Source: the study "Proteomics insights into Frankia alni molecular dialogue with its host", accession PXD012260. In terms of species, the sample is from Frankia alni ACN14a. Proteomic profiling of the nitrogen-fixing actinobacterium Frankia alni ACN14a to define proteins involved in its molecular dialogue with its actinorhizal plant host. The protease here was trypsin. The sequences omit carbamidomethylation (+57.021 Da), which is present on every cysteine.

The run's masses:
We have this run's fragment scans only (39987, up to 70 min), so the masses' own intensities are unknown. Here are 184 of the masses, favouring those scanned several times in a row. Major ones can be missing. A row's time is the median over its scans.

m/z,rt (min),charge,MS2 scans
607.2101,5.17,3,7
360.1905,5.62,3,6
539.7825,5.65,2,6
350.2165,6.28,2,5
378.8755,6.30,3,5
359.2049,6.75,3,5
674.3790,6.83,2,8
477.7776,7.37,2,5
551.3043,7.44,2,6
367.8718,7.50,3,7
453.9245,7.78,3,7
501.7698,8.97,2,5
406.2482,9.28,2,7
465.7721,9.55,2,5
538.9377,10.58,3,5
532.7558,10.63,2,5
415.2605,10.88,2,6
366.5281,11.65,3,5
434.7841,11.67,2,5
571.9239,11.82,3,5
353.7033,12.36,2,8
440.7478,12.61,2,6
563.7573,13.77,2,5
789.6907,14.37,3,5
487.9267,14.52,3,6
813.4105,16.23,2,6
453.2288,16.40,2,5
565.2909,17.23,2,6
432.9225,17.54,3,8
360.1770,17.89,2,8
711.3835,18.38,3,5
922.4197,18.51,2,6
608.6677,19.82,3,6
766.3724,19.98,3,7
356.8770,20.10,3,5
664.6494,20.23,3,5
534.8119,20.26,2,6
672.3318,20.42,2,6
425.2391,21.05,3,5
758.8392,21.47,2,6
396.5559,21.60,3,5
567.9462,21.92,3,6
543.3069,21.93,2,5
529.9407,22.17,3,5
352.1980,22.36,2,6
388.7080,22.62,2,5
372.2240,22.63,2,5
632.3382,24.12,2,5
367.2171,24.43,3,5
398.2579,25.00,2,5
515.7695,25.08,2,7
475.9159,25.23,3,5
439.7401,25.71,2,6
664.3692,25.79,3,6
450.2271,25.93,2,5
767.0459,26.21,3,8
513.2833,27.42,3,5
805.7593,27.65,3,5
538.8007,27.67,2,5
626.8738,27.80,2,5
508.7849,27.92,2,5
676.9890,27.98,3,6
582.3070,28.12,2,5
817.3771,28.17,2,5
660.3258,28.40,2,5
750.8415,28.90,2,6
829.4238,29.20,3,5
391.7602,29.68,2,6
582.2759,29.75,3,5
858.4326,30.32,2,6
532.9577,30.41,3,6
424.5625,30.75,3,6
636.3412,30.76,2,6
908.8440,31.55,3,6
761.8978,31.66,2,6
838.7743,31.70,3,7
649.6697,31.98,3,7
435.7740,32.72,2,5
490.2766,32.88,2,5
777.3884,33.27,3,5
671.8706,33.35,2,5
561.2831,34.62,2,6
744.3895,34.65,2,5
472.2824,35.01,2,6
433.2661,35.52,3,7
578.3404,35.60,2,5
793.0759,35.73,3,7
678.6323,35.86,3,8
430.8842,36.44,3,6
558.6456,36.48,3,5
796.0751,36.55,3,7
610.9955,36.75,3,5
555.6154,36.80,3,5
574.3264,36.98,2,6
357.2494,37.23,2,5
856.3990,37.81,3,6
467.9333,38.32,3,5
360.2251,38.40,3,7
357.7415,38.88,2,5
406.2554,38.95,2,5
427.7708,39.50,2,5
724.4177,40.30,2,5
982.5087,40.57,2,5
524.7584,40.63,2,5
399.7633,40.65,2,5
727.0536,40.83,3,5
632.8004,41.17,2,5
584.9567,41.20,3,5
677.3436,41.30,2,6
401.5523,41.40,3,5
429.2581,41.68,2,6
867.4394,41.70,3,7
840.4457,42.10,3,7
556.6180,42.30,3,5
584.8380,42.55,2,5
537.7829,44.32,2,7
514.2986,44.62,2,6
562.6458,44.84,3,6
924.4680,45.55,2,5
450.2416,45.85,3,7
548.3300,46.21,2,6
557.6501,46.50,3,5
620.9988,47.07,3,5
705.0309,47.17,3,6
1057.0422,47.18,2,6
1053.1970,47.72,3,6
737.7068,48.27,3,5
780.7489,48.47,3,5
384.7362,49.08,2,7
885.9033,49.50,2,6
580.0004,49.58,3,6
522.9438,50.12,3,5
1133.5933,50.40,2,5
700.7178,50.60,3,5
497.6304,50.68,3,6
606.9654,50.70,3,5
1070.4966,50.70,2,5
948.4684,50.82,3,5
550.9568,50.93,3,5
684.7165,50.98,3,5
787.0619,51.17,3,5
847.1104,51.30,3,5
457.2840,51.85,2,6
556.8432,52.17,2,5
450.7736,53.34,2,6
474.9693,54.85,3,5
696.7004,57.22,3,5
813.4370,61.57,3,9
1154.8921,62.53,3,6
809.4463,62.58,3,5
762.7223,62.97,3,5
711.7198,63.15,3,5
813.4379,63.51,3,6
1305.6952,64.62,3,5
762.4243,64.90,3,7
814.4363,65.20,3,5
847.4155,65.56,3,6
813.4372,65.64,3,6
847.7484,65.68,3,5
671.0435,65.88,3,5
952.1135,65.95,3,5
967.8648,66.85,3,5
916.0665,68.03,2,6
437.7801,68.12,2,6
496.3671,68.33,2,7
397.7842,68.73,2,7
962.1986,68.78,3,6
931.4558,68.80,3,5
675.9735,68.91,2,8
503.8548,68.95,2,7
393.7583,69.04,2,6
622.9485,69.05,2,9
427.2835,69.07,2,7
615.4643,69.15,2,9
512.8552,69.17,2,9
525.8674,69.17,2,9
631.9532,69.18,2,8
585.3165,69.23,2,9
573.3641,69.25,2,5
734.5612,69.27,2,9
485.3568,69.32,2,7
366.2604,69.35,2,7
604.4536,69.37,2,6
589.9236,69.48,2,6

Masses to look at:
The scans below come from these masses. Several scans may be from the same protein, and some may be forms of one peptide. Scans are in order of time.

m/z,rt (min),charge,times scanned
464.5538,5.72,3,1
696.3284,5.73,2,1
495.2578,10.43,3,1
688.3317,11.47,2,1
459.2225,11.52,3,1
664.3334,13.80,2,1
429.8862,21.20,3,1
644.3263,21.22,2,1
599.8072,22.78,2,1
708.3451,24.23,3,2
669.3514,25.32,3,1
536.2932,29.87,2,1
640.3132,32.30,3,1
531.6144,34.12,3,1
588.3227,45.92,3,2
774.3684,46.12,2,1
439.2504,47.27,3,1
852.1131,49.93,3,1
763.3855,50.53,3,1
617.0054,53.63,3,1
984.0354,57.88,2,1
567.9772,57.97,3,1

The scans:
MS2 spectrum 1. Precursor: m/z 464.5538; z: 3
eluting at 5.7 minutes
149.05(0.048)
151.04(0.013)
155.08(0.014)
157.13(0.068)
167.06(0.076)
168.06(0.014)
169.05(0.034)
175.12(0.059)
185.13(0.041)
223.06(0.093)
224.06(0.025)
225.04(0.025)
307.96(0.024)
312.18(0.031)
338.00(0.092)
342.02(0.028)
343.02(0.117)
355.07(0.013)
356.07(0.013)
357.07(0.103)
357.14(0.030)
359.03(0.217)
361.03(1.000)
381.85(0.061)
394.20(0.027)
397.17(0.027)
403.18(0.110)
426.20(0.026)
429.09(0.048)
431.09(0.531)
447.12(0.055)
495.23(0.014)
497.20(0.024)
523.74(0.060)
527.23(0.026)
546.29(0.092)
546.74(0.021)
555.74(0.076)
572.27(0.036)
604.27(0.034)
Explained peaks:
175.12  y1
312.18  y2
546.29  y4
426.20  y7++
527.23  y9++
555.74  y10++
604.27  y11++
403.18  y11+++
185.13  b2
394.20  y7-CH4SO++
495.23  y9-CH4SO++
523.74  y10-CH4SO++
546.74  y10-H2O++
572.27  y11-CH4SO++
157.13  a2
Peptide: IAPGSDGTM[Oxidation]PHHR
Confidence in the match: probable
Other possibilities: -
Protein: Glycerol-3-phosphate dehydrogenase (FRAAL1569, Q0RQF1)

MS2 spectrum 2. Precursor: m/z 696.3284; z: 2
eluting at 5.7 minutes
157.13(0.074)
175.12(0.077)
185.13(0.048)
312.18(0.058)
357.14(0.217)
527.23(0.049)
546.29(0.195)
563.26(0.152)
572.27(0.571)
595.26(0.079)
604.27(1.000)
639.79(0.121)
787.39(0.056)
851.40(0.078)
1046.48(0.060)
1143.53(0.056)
The same neutral mass as scan 1, in a different charge state and at about the same time. The peaks in common include that scan's b2, y1, y2, y4, y9++ and y11++.
Explained peaks:
175.12  y1
312.18  y2
546.29  y4
851.40  y7
527.23  y9++
604.27  y11++
639.79  y12++
185.13  b2
787.39  y7-CH4SO
1046.48  y10-CH4SO
1143.53  y11-CH4SO
572.27  y11-CH4SO++
595.26  y11-H2O++
157.13  a2
357.14  int. PGSD
Peptide: IAPGSDGTM[Oxidation]PHHR
Confidence in the match: secure
Other possibilities: -
Protein: Glycerol-3-phosphate dehydrogenase (FRAAL1569, Q0RQF1)

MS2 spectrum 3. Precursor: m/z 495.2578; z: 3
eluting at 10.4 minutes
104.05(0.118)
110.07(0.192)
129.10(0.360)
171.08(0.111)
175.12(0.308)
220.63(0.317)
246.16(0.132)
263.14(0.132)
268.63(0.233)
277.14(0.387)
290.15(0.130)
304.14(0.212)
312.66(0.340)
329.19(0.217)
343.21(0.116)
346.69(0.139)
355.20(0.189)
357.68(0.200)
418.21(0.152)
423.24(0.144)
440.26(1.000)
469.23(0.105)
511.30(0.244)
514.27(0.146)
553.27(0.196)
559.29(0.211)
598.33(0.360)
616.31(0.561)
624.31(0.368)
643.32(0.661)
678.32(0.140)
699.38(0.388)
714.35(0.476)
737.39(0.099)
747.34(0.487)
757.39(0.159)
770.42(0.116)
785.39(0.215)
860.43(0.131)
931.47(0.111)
Explained peaks:
175.12  y1
246.16  y2
343.21  y3
440.26  y4
220.63  y4++
511.30  y5
598.33  y6
699.38  y7
770.42  y8
514.27  b6
643.32  b7
714.35  b8
357.68  b8++
785.39  b9
423.24  y4-NH3
757.39  a9
Peptide: RAAAGSEAATSAPPAR
Confidence in the match: secure
Other possibilities: -
Protein: ABC transporter ATP-binding subunit (FRAAL6277, Q0RCC6)

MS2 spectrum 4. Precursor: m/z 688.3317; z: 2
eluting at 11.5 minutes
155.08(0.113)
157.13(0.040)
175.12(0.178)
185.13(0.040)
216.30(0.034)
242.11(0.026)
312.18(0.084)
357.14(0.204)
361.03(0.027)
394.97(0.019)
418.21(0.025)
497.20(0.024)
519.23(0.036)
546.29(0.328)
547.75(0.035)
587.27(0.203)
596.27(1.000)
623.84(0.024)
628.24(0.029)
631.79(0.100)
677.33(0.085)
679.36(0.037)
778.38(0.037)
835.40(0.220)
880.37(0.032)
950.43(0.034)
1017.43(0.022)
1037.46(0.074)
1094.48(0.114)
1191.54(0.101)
Relative to scan 1, the neutral mass is about 15.99 Da lighter. Recurring here: that scan's b2, y1, y2 and y4. Moved by the same mass, divided by the ion's charge: scan 1's y7++ to 418.21, y9++ to 519.23, y10++ to 547.75, y11++ to 596.27.
Explained peaks:
175.12  y1
312.18  y2
546.29  y4
677.33  y5
778.38  y6
835.40  y7
418.21  y7++
950.43  y8
1037.46  y9
519.23  y9++
1094.48  y10
547.75  y10++
1191.54  y11
596.27  y11++
631.79  y12++
185.13  b2
587.27  y11-H2O++
157.13  a2
155.08  int. PG
242.11  int. PGS
357.14  int. PGSD
Peptide: IAPGSDGTMPHHR
Confidence in the match: secure
Other possibilities: -
Protein: Glycerol-3-phosphate dehydrogenase (FRAAL1569, Q0RQF1)

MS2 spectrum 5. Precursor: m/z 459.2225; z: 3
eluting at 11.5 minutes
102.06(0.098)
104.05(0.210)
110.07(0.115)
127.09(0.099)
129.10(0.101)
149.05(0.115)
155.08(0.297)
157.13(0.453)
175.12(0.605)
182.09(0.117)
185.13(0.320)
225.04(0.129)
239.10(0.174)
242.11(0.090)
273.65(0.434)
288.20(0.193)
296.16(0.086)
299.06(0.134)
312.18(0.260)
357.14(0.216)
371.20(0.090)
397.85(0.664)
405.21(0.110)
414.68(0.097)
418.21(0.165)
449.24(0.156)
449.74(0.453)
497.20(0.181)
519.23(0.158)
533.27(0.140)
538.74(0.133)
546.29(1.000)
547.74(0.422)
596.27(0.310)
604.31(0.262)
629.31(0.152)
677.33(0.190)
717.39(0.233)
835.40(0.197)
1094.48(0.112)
The same neutral mass as scan 4, in a different charge state and at about the same time. Recurring here: scan 4's y4, y5, y7, y7++, y9++, y10, y10++ and y11++.
Explained peaks:
175.12  y1
312.18  y2
449.24  y3
546.29  y4
273.65  y4++
677.33  y5
835.40  y7
418.21  y7++
519.23  y9++
1094.48  y10
547.74  y10++
596.27  y11++
397.85  y11+++
185.13  b2
538.74  y10-H2O++
157.13  a2
127.09  int. PG-CO
155.08  int. PG
242.11  int. PGS
357.14  int. PGSD
104.05  imm M
110.07  imm H
Peptide: IAPGSDGTMPHHR
Confidence in the match: secure
Other possibilities: -
Protein: Glycerol-3-phosphate dehydrogenase (FRAAL1569, Q0RQF1)

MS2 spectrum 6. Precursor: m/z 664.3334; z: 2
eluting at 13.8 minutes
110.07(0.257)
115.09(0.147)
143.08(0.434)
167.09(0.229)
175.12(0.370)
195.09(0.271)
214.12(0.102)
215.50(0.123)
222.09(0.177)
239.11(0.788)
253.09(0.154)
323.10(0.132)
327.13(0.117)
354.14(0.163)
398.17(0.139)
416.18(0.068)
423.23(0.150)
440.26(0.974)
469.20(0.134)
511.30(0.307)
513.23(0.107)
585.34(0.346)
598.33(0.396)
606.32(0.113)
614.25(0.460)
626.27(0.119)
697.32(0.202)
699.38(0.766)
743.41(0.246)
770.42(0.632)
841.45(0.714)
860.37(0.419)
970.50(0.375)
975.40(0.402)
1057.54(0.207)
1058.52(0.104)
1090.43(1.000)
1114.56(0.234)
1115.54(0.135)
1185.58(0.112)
Compared with scan 3, the neutral mass is about 156.10 Da lighter. The peaks in common include that scan's y1, y4, y5, y6, y7 and y8.
Explained peaks:
175.12  y1
440.26  y4
511.30  y5
598.33  y6
699.38  y7
770.42  y8
841.45  y9
970.50  y10
1057.54  y11
1114.56  y12
1185.58  y13
143.08  b2
214.12  b3
423.23  y4-NH3
469.20  b6-H2O
115.09  a2
Peptide: AAAGSEAATSAPPAR
Confidence in the match: secure
Other possibilities: -
Protein: ABC transporter ATP-binding subunit (FRAAL6277, Q0RCC6)
Probable co-eluting peptide: THDDYAYQCR (2+), giving b2 239.11, b3 354.14, y4 626.27, y6 860.37, y7 975.40, y8 1090.43

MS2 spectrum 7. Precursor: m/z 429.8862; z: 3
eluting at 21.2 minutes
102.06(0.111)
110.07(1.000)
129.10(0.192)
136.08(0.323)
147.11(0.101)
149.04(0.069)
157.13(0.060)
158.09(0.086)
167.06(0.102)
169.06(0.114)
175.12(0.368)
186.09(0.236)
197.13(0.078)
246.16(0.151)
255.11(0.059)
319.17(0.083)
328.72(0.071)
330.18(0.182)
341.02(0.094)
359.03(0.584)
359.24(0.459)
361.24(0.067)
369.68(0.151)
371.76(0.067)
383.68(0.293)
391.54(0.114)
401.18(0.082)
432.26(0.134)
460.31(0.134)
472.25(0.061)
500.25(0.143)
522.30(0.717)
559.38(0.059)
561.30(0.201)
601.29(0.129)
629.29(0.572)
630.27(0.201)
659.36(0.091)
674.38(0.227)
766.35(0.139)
Explained peaks:
175.12  y1
246.16  y2
359.24  y3
522.30  y4
659.36  y5
330.18  y5++
391.54  y9+++
401.18  b3
500.25  b4
629.29  b5
766.35  b6
383.68  b6++
158.09  y1-NH3
255.11  b2-NH3
472.25  a4
601.29  a5
102.06  imm E
110.07  imm H
136.08  imm Y
Peptide: DREVEHYLAR
Confidence in the match: secure
Other possibilities: -
Protein: Glycerol-3-phosphate dehydrogenase (FRAAL1569, Q0RQF1)

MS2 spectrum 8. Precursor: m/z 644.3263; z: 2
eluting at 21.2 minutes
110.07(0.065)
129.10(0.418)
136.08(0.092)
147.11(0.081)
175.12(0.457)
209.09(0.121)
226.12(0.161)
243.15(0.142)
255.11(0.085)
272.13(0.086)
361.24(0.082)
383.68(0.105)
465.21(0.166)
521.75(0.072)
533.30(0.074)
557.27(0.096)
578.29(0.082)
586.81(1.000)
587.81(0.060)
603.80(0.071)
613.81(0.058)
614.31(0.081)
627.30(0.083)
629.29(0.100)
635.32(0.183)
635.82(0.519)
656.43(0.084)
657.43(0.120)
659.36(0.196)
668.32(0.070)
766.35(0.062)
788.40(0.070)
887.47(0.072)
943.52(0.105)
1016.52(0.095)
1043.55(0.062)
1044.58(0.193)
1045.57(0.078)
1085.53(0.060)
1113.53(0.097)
Same neutral mass as scan 7, at another charge and at about the same time. The peaks in common include scan 7's b5, b6, b6++, y1 and y5.
Explained peaks:
175.12  y1
659.36  y5
788.40  y6
887.47  y7
1016.52  y8
586.81  y9++
272.13  b2
629.29  b5
766.35  b6
383.68  b6++
465.21  b7++
521.75  b8++
1113.53  b9
557.27  b9++
578.29  y9-NH3++
255.11  b2-NH3
1085.53  a9
635.32  precursor-H2O++
635.82  precursor-NH3++
110.07  imm H
136.08  imm Y
Peptide: DREVEHYLAR
Confidence in the match: secure
Other possibilities: -
Protein: Glycerol-3-phosphate dehydrogenase (FRAAL1569, Q0RQF1)

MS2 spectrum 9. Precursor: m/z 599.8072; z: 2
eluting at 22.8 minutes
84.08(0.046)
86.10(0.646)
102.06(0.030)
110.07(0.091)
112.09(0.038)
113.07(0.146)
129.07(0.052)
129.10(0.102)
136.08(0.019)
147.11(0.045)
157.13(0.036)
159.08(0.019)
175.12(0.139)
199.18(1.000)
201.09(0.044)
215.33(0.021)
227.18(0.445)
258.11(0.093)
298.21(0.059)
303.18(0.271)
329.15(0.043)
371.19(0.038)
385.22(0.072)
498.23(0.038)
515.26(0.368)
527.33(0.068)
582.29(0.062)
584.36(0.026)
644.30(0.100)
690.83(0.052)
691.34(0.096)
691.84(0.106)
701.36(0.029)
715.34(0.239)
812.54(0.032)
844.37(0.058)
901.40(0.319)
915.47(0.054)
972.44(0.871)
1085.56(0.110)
Explained peaks:
175.12  y1
303.18  y3
515.26  y5
644.30  y6
715.34  y7
901.40  y9
972.44  y10
227.18  b2
298.21  b3
498.23  y5-NH3
199.18  a2
129.07  int. AG
201.09  int. EA
258.11  int. AGE
329.15  int. AGEA
371.19  int. IAGE
86.10  imm L/I
102.06  imm E
112.09  imm R-NH3
Peptide: IIAGEAEPDAGR
Confidence in the match: secure
Other possibilities: -
Protein: ABC transporter ATP-binding subunit (FRAAL6277, Q0RCC6)

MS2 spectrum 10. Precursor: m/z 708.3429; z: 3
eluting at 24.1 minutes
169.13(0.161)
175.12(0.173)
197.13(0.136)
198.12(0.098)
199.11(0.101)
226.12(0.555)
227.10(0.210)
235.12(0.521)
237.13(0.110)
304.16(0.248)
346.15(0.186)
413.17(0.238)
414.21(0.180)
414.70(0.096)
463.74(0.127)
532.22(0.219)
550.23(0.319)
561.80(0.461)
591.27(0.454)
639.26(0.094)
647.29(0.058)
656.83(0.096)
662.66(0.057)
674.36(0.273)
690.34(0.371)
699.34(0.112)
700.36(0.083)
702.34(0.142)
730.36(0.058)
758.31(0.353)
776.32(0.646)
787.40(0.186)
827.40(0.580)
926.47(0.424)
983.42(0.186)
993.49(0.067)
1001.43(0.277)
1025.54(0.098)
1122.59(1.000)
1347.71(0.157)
Explained peaks:
175.12  y1
304.16  y2
591.27  y5
690.34  y6
827.40  y7
414.21  y7++
926.47  y8
463.74  y8++
1025.54  y9
1122.59  y10
561.80  y10++
1347.71  y12
674.36  y12++
787.40  y14++
993.49  y18++
235.12  b2
550.23  b5
776.32  b7
1001.43  b9
730.36  y13-NH3++
346.15  b3-H2O
532.22  b5-H2O
758.31  b7-H2O
983.42  b9-H2O
702.34  precursor-H2O+++
169.13  int. PV-CO
197.13  int. PV
198.12  int. PQ-CO
199.11  int. PE-CO
226.12  int. PQ
227.10  int. PE
237.13  int. VH
413.17  int. PEAD
Peptide: HPEADPEPQPVVHVGTEER
Confidence in the match: secure
Other possibilities: -
Protein: Uncharacterized protein (FRAAL0067, Q0RUJ0)

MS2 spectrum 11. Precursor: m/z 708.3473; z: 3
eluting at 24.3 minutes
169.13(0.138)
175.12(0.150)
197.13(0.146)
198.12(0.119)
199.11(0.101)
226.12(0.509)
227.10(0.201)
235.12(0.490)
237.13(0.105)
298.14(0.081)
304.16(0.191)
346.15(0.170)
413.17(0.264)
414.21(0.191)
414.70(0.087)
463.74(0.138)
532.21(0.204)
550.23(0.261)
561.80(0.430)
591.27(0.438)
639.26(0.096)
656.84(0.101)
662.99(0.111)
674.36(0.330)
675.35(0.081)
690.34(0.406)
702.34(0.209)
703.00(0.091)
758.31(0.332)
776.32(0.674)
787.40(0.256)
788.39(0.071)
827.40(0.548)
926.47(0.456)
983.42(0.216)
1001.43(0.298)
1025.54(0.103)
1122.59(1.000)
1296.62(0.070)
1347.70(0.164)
Same precursor as scan 10 and at about the same time. Shared peaks include that scan's y8, y8++, y9, y10, y10++, y12, y12++ and y14++.
Explained peaks:
175.12  y1
304.16  y2
591.27  y5
690.34  y6
827.40  y7
414.21  y7++
926.47  y8
463.74  y8++
1025.54  y9
1122.59  y10
561.80  y10++
1347.70  y12
674.36  y12++
787.40  y14++
235.12  b2
550.23  b5
776.32  b7
1001.43  b9
1296.62  b12
346.15  b3-H2O
758.31  b7-H2O
983.42  b9-H2O
702.34  precursor-H2O+++
169.13  int. PV-CO
197.13  int. PV
198.12  int. PQ-CO
199.11  int. PE-CO
226.12  int. PQ
227.10  int. PE
237.13  int. VH
413.17  int. PEAD
639.26  int. PEADPE
Peptide: HPEADPEPQPVVHVGTEER
Confidence in the match: probable
Other possibilities: -
Protein: Uncharacterized protein (FRAAL0067, Q0RUJ0)

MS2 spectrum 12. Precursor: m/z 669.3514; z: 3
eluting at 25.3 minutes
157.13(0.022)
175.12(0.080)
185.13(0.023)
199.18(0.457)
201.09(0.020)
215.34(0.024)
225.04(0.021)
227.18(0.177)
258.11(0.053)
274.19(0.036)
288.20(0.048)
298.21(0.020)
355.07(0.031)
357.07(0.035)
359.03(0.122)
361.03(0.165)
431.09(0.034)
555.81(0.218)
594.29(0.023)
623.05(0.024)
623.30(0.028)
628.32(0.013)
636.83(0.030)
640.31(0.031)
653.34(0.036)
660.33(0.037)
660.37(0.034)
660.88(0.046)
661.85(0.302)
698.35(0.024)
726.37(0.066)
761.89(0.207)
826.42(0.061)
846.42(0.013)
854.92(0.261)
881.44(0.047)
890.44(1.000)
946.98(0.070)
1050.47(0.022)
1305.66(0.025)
Relative to scan 9, this peptide measures about 807.43 Da heavier. Shared peaks include scan 9's b2, b3 and y1.
Explained peaks:
175.12  y1
628.32  y6
555.81  y11++
661.85  y13++
726.37  y14++
761.89  y15++
826.42  y16++
854.92  y17++
890.44  y18++
946.98  y19++
227.18  b2
298.21  b3
1305.66  y13-NH3
653.34  y13-NH3++
846.42  y17-NH3++
881.44  y18-H2O++
199.18  a2
157.13  int. IA-CO
185.13  int. IA
201.09  int. EA
258.11  int. AGE
Peptide: IIAGEAEPDAGRVVHAGSTR
Confidence in the match: secure
Other possibilities: -
Protein: ABC transporter ATP-binding subunit (FRAAL6277, Q0RCC6)

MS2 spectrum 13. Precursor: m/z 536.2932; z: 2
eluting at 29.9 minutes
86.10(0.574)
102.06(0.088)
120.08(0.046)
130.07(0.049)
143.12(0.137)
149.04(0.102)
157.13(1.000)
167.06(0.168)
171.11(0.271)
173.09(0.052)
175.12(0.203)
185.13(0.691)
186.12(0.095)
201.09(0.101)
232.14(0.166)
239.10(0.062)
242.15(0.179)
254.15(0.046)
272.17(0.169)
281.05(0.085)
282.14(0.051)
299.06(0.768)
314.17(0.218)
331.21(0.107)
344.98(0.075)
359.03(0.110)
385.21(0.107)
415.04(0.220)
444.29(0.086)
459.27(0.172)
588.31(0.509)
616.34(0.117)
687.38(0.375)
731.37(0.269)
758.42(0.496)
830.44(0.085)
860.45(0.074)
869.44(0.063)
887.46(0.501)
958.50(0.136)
Explained peaks:
175.12  y1
232.14  y2
331.21  y3
459.27  y4
588.31  y5
687.38  y6
758.42  y7
887.46  y8
185.13  b2
314.17  b3
385.21  b4
869.44  y8-H2O
157.13  a2
143.12  int. AV-CO
171.11  int. AV
173.09  int. EA-CO
201.09  int. EA
86.10  imm L/I
102.06  imm E
Peptide: ALEAVEQVGR
Confidence in the match: secure
Other possibilities: -
Protein: ABC transporter ATP-binding subunit (FRAAL6277, Q0RCC6)

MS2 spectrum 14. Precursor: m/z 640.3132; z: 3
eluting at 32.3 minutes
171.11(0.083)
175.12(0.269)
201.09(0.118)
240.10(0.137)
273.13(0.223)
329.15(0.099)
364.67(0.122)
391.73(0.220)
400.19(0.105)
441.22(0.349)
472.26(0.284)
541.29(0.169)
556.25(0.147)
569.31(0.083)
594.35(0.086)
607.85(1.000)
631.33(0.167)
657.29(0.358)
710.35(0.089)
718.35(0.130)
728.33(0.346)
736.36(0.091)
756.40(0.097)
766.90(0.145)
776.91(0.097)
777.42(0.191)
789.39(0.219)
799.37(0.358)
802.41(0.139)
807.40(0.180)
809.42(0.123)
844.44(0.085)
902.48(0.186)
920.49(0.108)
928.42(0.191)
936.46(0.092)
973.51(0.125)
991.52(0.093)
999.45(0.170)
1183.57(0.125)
Explained peaks:
175.12  y1
441.22  y3
556.25  y4
657.29  y5
329.15  y5++
728.33  y6
364.67  y6++
799.37  y7
400.19  y7++
928.42  y8
999.45  y9
1183.57  y11
710.35  y13++
766.90  y14++
736.36  b6
807.40  b7
920.49  b8
991.52  b9
240.10  b2-H2O
718.35  b6-H2O
789.39  b7-H2O
902.48  b8-H2O
973.51  b9-H2O
171.11  int. VA
201.09  int. AE
Peptide: EQELHVALAEAATDHER
Confidence in the match: secure
Other possibilities: -
Protein: ABC transporter ATP-binding subunit (FRAAL6277, Q0RCC6)

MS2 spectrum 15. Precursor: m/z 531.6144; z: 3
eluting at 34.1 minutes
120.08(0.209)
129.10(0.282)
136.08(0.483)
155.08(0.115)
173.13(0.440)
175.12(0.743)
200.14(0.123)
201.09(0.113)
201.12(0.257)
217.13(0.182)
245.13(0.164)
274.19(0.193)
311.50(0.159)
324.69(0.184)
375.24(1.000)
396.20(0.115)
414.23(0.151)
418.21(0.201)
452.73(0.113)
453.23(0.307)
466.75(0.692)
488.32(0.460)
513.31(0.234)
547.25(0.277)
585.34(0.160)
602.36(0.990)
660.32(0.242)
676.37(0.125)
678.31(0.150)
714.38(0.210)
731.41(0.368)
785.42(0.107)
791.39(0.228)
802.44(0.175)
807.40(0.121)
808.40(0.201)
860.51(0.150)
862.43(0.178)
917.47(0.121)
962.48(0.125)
Explained peaks:
175.12  y1
274.19  y2
375.24  y3
488.32  y4
602.36  y5
731.41  y6
802.44  y7
917.47  y8
414.23  b4
513.31  b5
676.37  b6
791.39  b7
396.20  b7++
862.43  b8
585.34  y5-NH3
714.38  y6-NH3
785.42  y7-NH3
173.13  int. TV-CO
201.09  int. AE
201.12  int. TV
136.08  imm Y
Peptide: LGKDVYDAENITVR
Confidence in the match: secure
Other possibilities: -
Protein: ABC transporter ATP-binding subunit (FRAAL6277, Q0RCC6)

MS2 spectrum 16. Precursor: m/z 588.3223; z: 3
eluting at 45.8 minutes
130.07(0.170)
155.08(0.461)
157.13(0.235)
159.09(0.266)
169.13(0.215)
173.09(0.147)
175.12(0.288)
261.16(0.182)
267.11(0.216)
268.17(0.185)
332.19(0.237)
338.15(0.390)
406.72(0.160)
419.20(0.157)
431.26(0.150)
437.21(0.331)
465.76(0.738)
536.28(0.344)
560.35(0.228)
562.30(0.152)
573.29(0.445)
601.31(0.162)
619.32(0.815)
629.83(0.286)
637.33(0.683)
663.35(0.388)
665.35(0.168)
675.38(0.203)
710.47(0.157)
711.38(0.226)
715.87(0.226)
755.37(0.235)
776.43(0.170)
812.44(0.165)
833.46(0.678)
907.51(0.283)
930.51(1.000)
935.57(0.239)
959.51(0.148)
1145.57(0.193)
Explained peaks:
261.16  y3
332.19  y4
431.26  y5
562.30  y6
663.35  y7
776.43  y8
267.11  b2
338.15  b3
437.21  b4
536.28  b5
637.33  b6
833.46  b8
930.51  b9
465.76  b9++
419.20  b4-H2O
619.32  b6-H2O
155.08  int. PG
268.17  int. PGL
Peptide: EHAVVTPVPGLTMVAGGK
Confidence in the match: secure
Other possibilities: -
Protein: Glycerol-3-phosphate dehydrogenase (FRAAL1569, Q0RQF1)

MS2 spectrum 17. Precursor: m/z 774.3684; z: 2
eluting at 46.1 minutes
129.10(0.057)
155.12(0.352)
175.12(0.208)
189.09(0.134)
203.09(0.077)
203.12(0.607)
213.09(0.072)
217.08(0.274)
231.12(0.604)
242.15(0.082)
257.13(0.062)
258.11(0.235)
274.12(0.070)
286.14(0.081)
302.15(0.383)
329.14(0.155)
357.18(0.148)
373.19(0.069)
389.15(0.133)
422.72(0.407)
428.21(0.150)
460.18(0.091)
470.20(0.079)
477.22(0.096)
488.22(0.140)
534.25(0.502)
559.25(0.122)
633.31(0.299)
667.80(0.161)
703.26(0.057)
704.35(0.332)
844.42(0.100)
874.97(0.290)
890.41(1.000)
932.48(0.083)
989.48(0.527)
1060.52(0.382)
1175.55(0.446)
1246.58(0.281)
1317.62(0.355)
Explained peaks:
175.12  y1
477.22  y4
534.25  y5
633.31  y6
704.35  y7
890.41  y9
989.48  y10
1060.52  y11
1175.55  y12
1246.58  y13
1317.62  y14
231.12  b2
302.15  b3
373.19  b4
488.22  b5
559.25  b6
470.20  b5-H2O
203.12  a2
242.15  int. AAV
258.11  int. AAD
274.12  int. MAA
286.14  int. DAV
329.14  int. AADA
357.18  int. ADAV
389.15  int. MAAD
Peptide: VMAADAVDAAVGGMNR
Confidence in the match: secure
Other possibilities: -
Protein: Glycerol-3-phosphate dehydrogenase (FRAAL1569, Q0RQF1)

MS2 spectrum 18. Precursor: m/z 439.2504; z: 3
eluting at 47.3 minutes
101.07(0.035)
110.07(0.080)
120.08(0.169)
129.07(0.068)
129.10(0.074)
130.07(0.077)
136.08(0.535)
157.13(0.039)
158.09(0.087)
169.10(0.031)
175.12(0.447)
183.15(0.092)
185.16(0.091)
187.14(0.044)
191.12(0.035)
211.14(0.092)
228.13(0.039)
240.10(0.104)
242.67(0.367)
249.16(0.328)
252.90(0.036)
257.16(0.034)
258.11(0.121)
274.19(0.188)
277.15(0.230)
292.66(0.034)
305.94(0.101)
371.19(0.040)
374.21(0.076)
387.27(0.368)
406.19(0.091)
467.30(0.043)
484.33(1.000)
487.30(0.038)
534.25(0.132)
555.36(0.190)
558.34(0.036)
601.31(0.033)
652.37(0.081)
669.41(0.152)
Explained peaks:
175.12  y1
274.19  y2
387.27  y3
484.33  y4
242.67  y4++
555.36  y5
669.41  y6
277.15  b2
406.19  b3
534.25  b4
158.09  y1-NH3
257.16  y2-NH3
467.30  y4-NH3
652.37  y6-NH3
249.16  a2
169.10  int. AP
183.15  int. PL-CO
211.14  int. PL
228.13  int. LN
240.10  int. EQ-H2O
258.11  int. EQ
371.19  int. LEQ
101.07  imm Q
136.08  imm Y
Peptide: YLEQLNAPLVR
Confidence in the match: secure
Other possibilities: -
Protein: Glycerol-3-phosphate dehydrogenase (FRAAL1569, Q0RQF1)

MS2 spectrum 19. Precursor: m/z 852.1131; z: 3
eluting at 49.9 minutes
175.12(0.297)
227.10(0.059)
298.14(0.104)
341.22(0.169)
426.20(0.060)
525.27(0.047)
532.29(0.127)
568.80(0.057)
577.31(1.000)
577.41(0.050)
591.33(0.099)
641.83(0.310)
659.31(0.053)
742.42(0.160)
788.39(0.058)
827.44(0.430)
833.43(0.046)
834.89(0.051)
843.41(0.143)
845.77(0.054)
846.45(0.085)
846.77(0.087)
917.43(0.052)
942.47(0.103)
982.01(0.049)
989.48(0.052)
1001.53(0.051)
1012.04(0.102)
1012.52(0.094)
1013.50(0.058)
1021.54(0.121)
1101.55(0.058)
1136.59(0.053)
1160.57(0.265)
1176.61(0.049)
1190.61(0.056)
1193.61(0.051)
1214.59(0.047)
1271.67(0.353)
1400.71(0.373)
Explained peaks:
175.12  y1
591.33  y5
577.31  y10++
641.83  y11++
532.29  b4
1271.67  b12
1400.71  b13
982.01  b18++
942.47  y8-NH3
1136.59  y10-NH3
568.80  y10-NH3++
845.77  precursor-H2O+++
227.10  int. EP
Peptide: FRIDAANALIADEPPPRDTMALR isolated at M+1
Confidence in the match: probable
Other possibilities: -
Protein: ABC transporter ATP-binding subunit (FRAAL6277, Q0RCC6)

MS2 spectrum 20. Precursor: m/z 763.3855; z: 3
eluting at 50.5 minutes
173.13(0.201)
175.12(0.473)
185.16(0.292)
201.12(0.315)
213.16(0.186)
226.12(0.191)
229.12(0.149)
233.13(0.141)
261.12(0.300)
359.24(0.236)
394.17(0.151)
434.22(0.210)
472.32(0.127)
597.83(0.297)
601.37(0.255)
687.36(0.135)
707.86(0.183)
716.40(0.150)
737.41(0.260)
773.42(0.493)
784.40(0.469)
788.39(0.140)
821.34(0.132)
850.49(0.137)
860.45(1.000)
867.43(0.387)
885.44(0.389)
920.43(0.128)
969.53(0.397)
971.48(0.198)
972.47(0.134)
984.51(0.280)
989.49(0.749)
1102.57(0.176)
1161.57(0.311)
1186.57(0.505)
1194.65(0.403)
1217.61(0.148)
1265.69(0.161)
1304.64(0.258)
Explained peaks:
175.12  y1
359.24  y3
472.32  y4
601.37  y5
716.40  y6
773.42  y7
860.45  y8
989.49  y9
1102.57  y10
1217.61  y11
1304.64  y12
784.40  b8
885.44  b9
984.51  b10
1186.57  b12
971.48  y9-H2O
972.47  y9-NH3
867.43  b9-H2O
434.22  b9-H2O++
173.13  int. VT-CO
201.12  int. VT
229.12  int. DL
Peptide: EGDRVAGVTVSDLESGDEIALR
Confidence in the match: secure
Other possibilities: -
Protein: Glycerol-3-phosphate dehydrogenase (FRAAL1569, Q0RQF1)

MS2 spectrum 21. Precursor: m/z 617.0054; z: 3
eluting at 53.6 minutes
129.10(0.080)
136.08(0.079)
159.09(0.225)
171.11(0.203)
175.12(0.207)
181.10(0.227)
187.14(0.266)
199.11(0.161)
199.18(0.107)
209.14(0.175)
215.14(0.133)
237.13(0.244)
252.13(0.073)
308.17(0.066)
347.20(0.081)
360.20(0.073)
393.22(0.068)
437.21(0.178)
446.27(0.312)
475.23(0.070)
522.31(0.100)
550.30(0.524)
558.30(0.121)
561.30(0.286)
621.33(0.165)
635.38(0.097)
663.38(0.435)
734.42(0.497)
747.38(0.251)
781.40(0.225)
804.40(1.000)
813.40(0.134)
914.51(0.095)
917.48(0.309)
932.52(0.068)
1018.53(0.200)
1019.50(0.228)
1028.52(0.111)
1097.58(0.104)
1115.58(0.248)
Explained peaks:
175.12  y1
347.20  y3
446.27  y4
561.30  y5
747.38  y6
804.40  y7
917.48  y8
1018.53  y9
1115.58  y10
558.30  y10++
237.13  b2
308.17  b3
437.21  b4
550.30  b5
663.38  b6
734.42  b7
932.52  b9
1097.58  y10-H2O
914.51  b9-H2O
209.14  a2
522.31  a5
635.38  a6
171.11  int. VA
181.10  int. PT-H2O
187.14  int. TL-CO
199.11  int. PT
215.14  int. TL
159.09  imm W
Peptide: HVAELIAPTLGWDVTAR
Confidence in the match: secure
Other possibilities: -
Protein: Glycerol-3-phosphate dehydrogenase (FRAAL1569, Q0RQF1)

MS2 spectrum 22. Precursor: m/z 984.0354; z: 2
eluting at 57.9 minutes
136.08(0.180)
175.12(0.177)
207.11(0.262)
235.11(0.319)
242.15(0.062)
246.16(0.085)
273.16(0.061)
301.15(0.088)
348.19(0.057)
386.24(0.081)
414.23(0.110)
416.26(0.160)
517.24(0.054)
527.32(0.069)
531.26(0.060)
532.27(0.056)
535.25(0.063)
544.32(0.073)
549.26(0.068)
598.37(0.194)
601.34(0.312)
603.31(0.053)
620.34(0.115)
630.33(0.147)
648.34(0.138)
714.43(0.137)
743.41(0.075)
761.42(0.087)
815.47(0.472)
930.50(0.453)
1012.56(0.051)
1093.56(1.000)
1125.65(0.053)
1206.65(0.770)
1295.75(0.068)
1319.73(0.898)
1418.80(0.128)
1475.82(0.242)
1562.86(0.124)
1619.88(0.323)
Explained peaks:
175.12  y1
246.16  y2
416.26  y4
544.32  y5
601.34  y6
714.43  y7
815.47  y8
930.50  y9
1093.56  y10
1206.65  y11
1319.73  y12
1418.80  y13
1475.82  y14
1562.86  y15
1619.88  y16
235.11  b2
348.19  b3
549.26  b6
648.34  b7
761.42  b8
531.26  b6-H2O
630.33  b7-H2O
743.41  b8-H2O
207.11  a2
620.34  a7
242.15  int. GLA
301.15  int. GSGV
136.08  imm Y
Peptide: AYIGSGVLLYDTLGQGLAR
Confidence in the match: secure
Other possibilities: -
Protein: Glycerol-3-phosphate dehydrogenase (FRAAL1569, Q0RQF1)

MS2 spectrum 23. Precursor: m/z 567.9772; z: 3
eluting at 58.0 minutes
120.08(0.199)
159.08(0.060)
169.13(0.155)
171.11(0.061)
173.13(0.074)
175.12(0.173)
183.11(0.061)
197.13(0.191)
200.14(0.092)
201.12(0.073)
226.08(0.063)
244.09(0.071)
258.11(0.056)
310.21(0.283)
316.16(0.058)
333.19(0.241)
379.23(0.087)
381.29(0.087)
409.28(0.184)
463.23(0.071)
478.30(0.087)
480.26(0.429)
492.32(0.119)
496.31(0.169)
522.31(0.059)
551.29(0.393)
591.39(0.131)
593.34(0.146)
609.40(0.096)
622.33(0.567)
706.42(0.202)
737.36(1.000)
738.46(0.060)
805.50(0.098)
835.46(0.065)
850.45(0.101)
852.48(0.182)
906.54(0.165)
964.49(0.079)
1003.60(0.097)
Explained peaks:
175.12  y1
333.19  y3
480.26  y4
551.29  y5
622.33  y6
737.36  y7
850.45  y8
964.49  y9
197.13  b2
310.21  b3
409.28  b4
496.31  b5
609.40  b6
852.48  b8
316.16  y3-NH3
463.23  y4-NH3
478.30  b5-H2O
591.39  b6-H2O
835.46  b8-NH3
169.13  a2
381.29  a4
159.08  int. GT
173.13  int. SL-CO
183.11  int. SL-H2O
201.12  int. SL
226.08  int. EN-H2O
244.09  int. EN
258.11  int. DAA
120.08  imm F
Peptide: PVLVSLENIDAAFGTR
Confidence in the match: secure
Other possibilities: -
Protein: ABC transporter ATP-binding subunit (FRAAL6277, Q0RCC6)

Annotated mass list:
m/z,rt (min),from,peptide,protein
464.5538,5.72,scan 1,IAPGSDGTM[Oxidation]PHHR,Glycerol-3-phosphate dehydrogenase (Q0RQF1)
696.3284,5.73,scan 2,IAPGSDGTM[Oxidation]PHHR,Glycerol-3-phosphate dehydrogenase (Q0RQF1)
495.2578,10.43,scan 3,RAAAGSEAATSAPPAR,ABC transporter ATP-binding subunit (Q0RCC6)
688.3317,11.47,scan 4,IAPGSDGTMPHHR,Glycerol-3-phosphate dehydrogenase (Q0RQF1)
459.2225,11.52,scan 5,IAPGSDGTMPHHR,Glycerol-3-phosphate dehydrogenase (Q0RQF1)
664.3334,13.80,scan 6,AAAGSEAATSAPPAR,ABC transporter ATP-binding subunit (Q0RCC6)
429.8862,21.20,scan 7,DREVEHYLAR,Glycerol-3-phosphate dehydrogenase (Q0RQF1)
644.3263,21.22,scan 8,DREVEHYLAR,Glycerol-3-phosphate dehydrogenase (Q0RQF1)
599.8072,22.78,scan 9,IIAGEAEPDAGR,ABC transporter ATP-binding subunit (Q0RCC6)
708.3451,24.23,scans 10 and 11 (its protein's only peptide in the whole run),HPEADPEPQPVVHVGTEER,Uncharacterized protein (Q0RUJ0) (rests on one peptide)
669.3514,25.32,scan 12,IIAGEAEPDAGRVVHAGSTR,ABC transporter ATP-binding subunit (Q0RCC6)
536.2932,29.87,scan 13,ALEAVEQVGR,ABC transporter ATP-binding subunit (Q0RCC6)
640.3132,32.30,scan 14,EQELHVALAEAATDHER,ABC transporter ATP-binding subunit (Q0RCC6)
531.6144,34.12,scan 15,LGKDVYDAENITVR,ABC transporter ATP-binding subunit (Q0RCC6)
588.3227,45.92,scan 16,EHAVVTPVPGLTMVAGGK,Glycerol-3-phosphate dehydrogenase (Q0RQF1)
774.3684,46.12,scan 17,VMAADAVDAAVGGMNR,Glycerol-3-phosphate dehydrogenase (Q0RQF1)
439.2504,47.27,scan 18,YLEQLNAPLVR,Glycerol-3-phosphate dehydrogenase (Q0RQF1)
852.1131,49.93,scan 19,FRIDAANALIADEPPPRDTMALR isolated at M+1,ABC transporter ATP-binding subunit (Q0RCC6)
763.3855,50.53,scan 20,EGDRVAGVTVSDLESGDEIALR,Glycerol-3-phosphate dehydrogenase (Q0RQF1)
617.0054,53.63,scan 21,HVAELIAPTLGWDVTAR,Glycerol-3-phosphate dehydrogenase (Q0RQF1)
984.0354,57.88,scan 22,AYIGSGVLLYDTLGQGLAR,Glycerol-3-phosphate dehydrogenase (Q0RQF1)
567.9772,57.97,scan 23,PVLVSLENIDAAFGTR,ABC transporter ATP-binding subunit (Q0RCC6)

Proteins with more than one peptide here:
- Scans 1, 2, 4, 5, 7, 8, 16, 17, 18, 20, 21 and 22: 8 peptides of Glycerol-3-phosphate dehydrogenase (FRAAL1569, Q0RQF1). These scans cover residues 81-91, 126-157, 219-240, 373-390, 396-411 and 525-551 of its 592 residues.
- Scans 3, 6, 9, 12, 13, 14, 15, 19 and 23: 9 peptides of ABC transporter ATP-binding subunit (FRAAL6277, Q0RCC6). These scans cover residues 3-18, 50-69, 250-272, 279-292, 364-373, 495-510 and 608-624 of its 655 residues.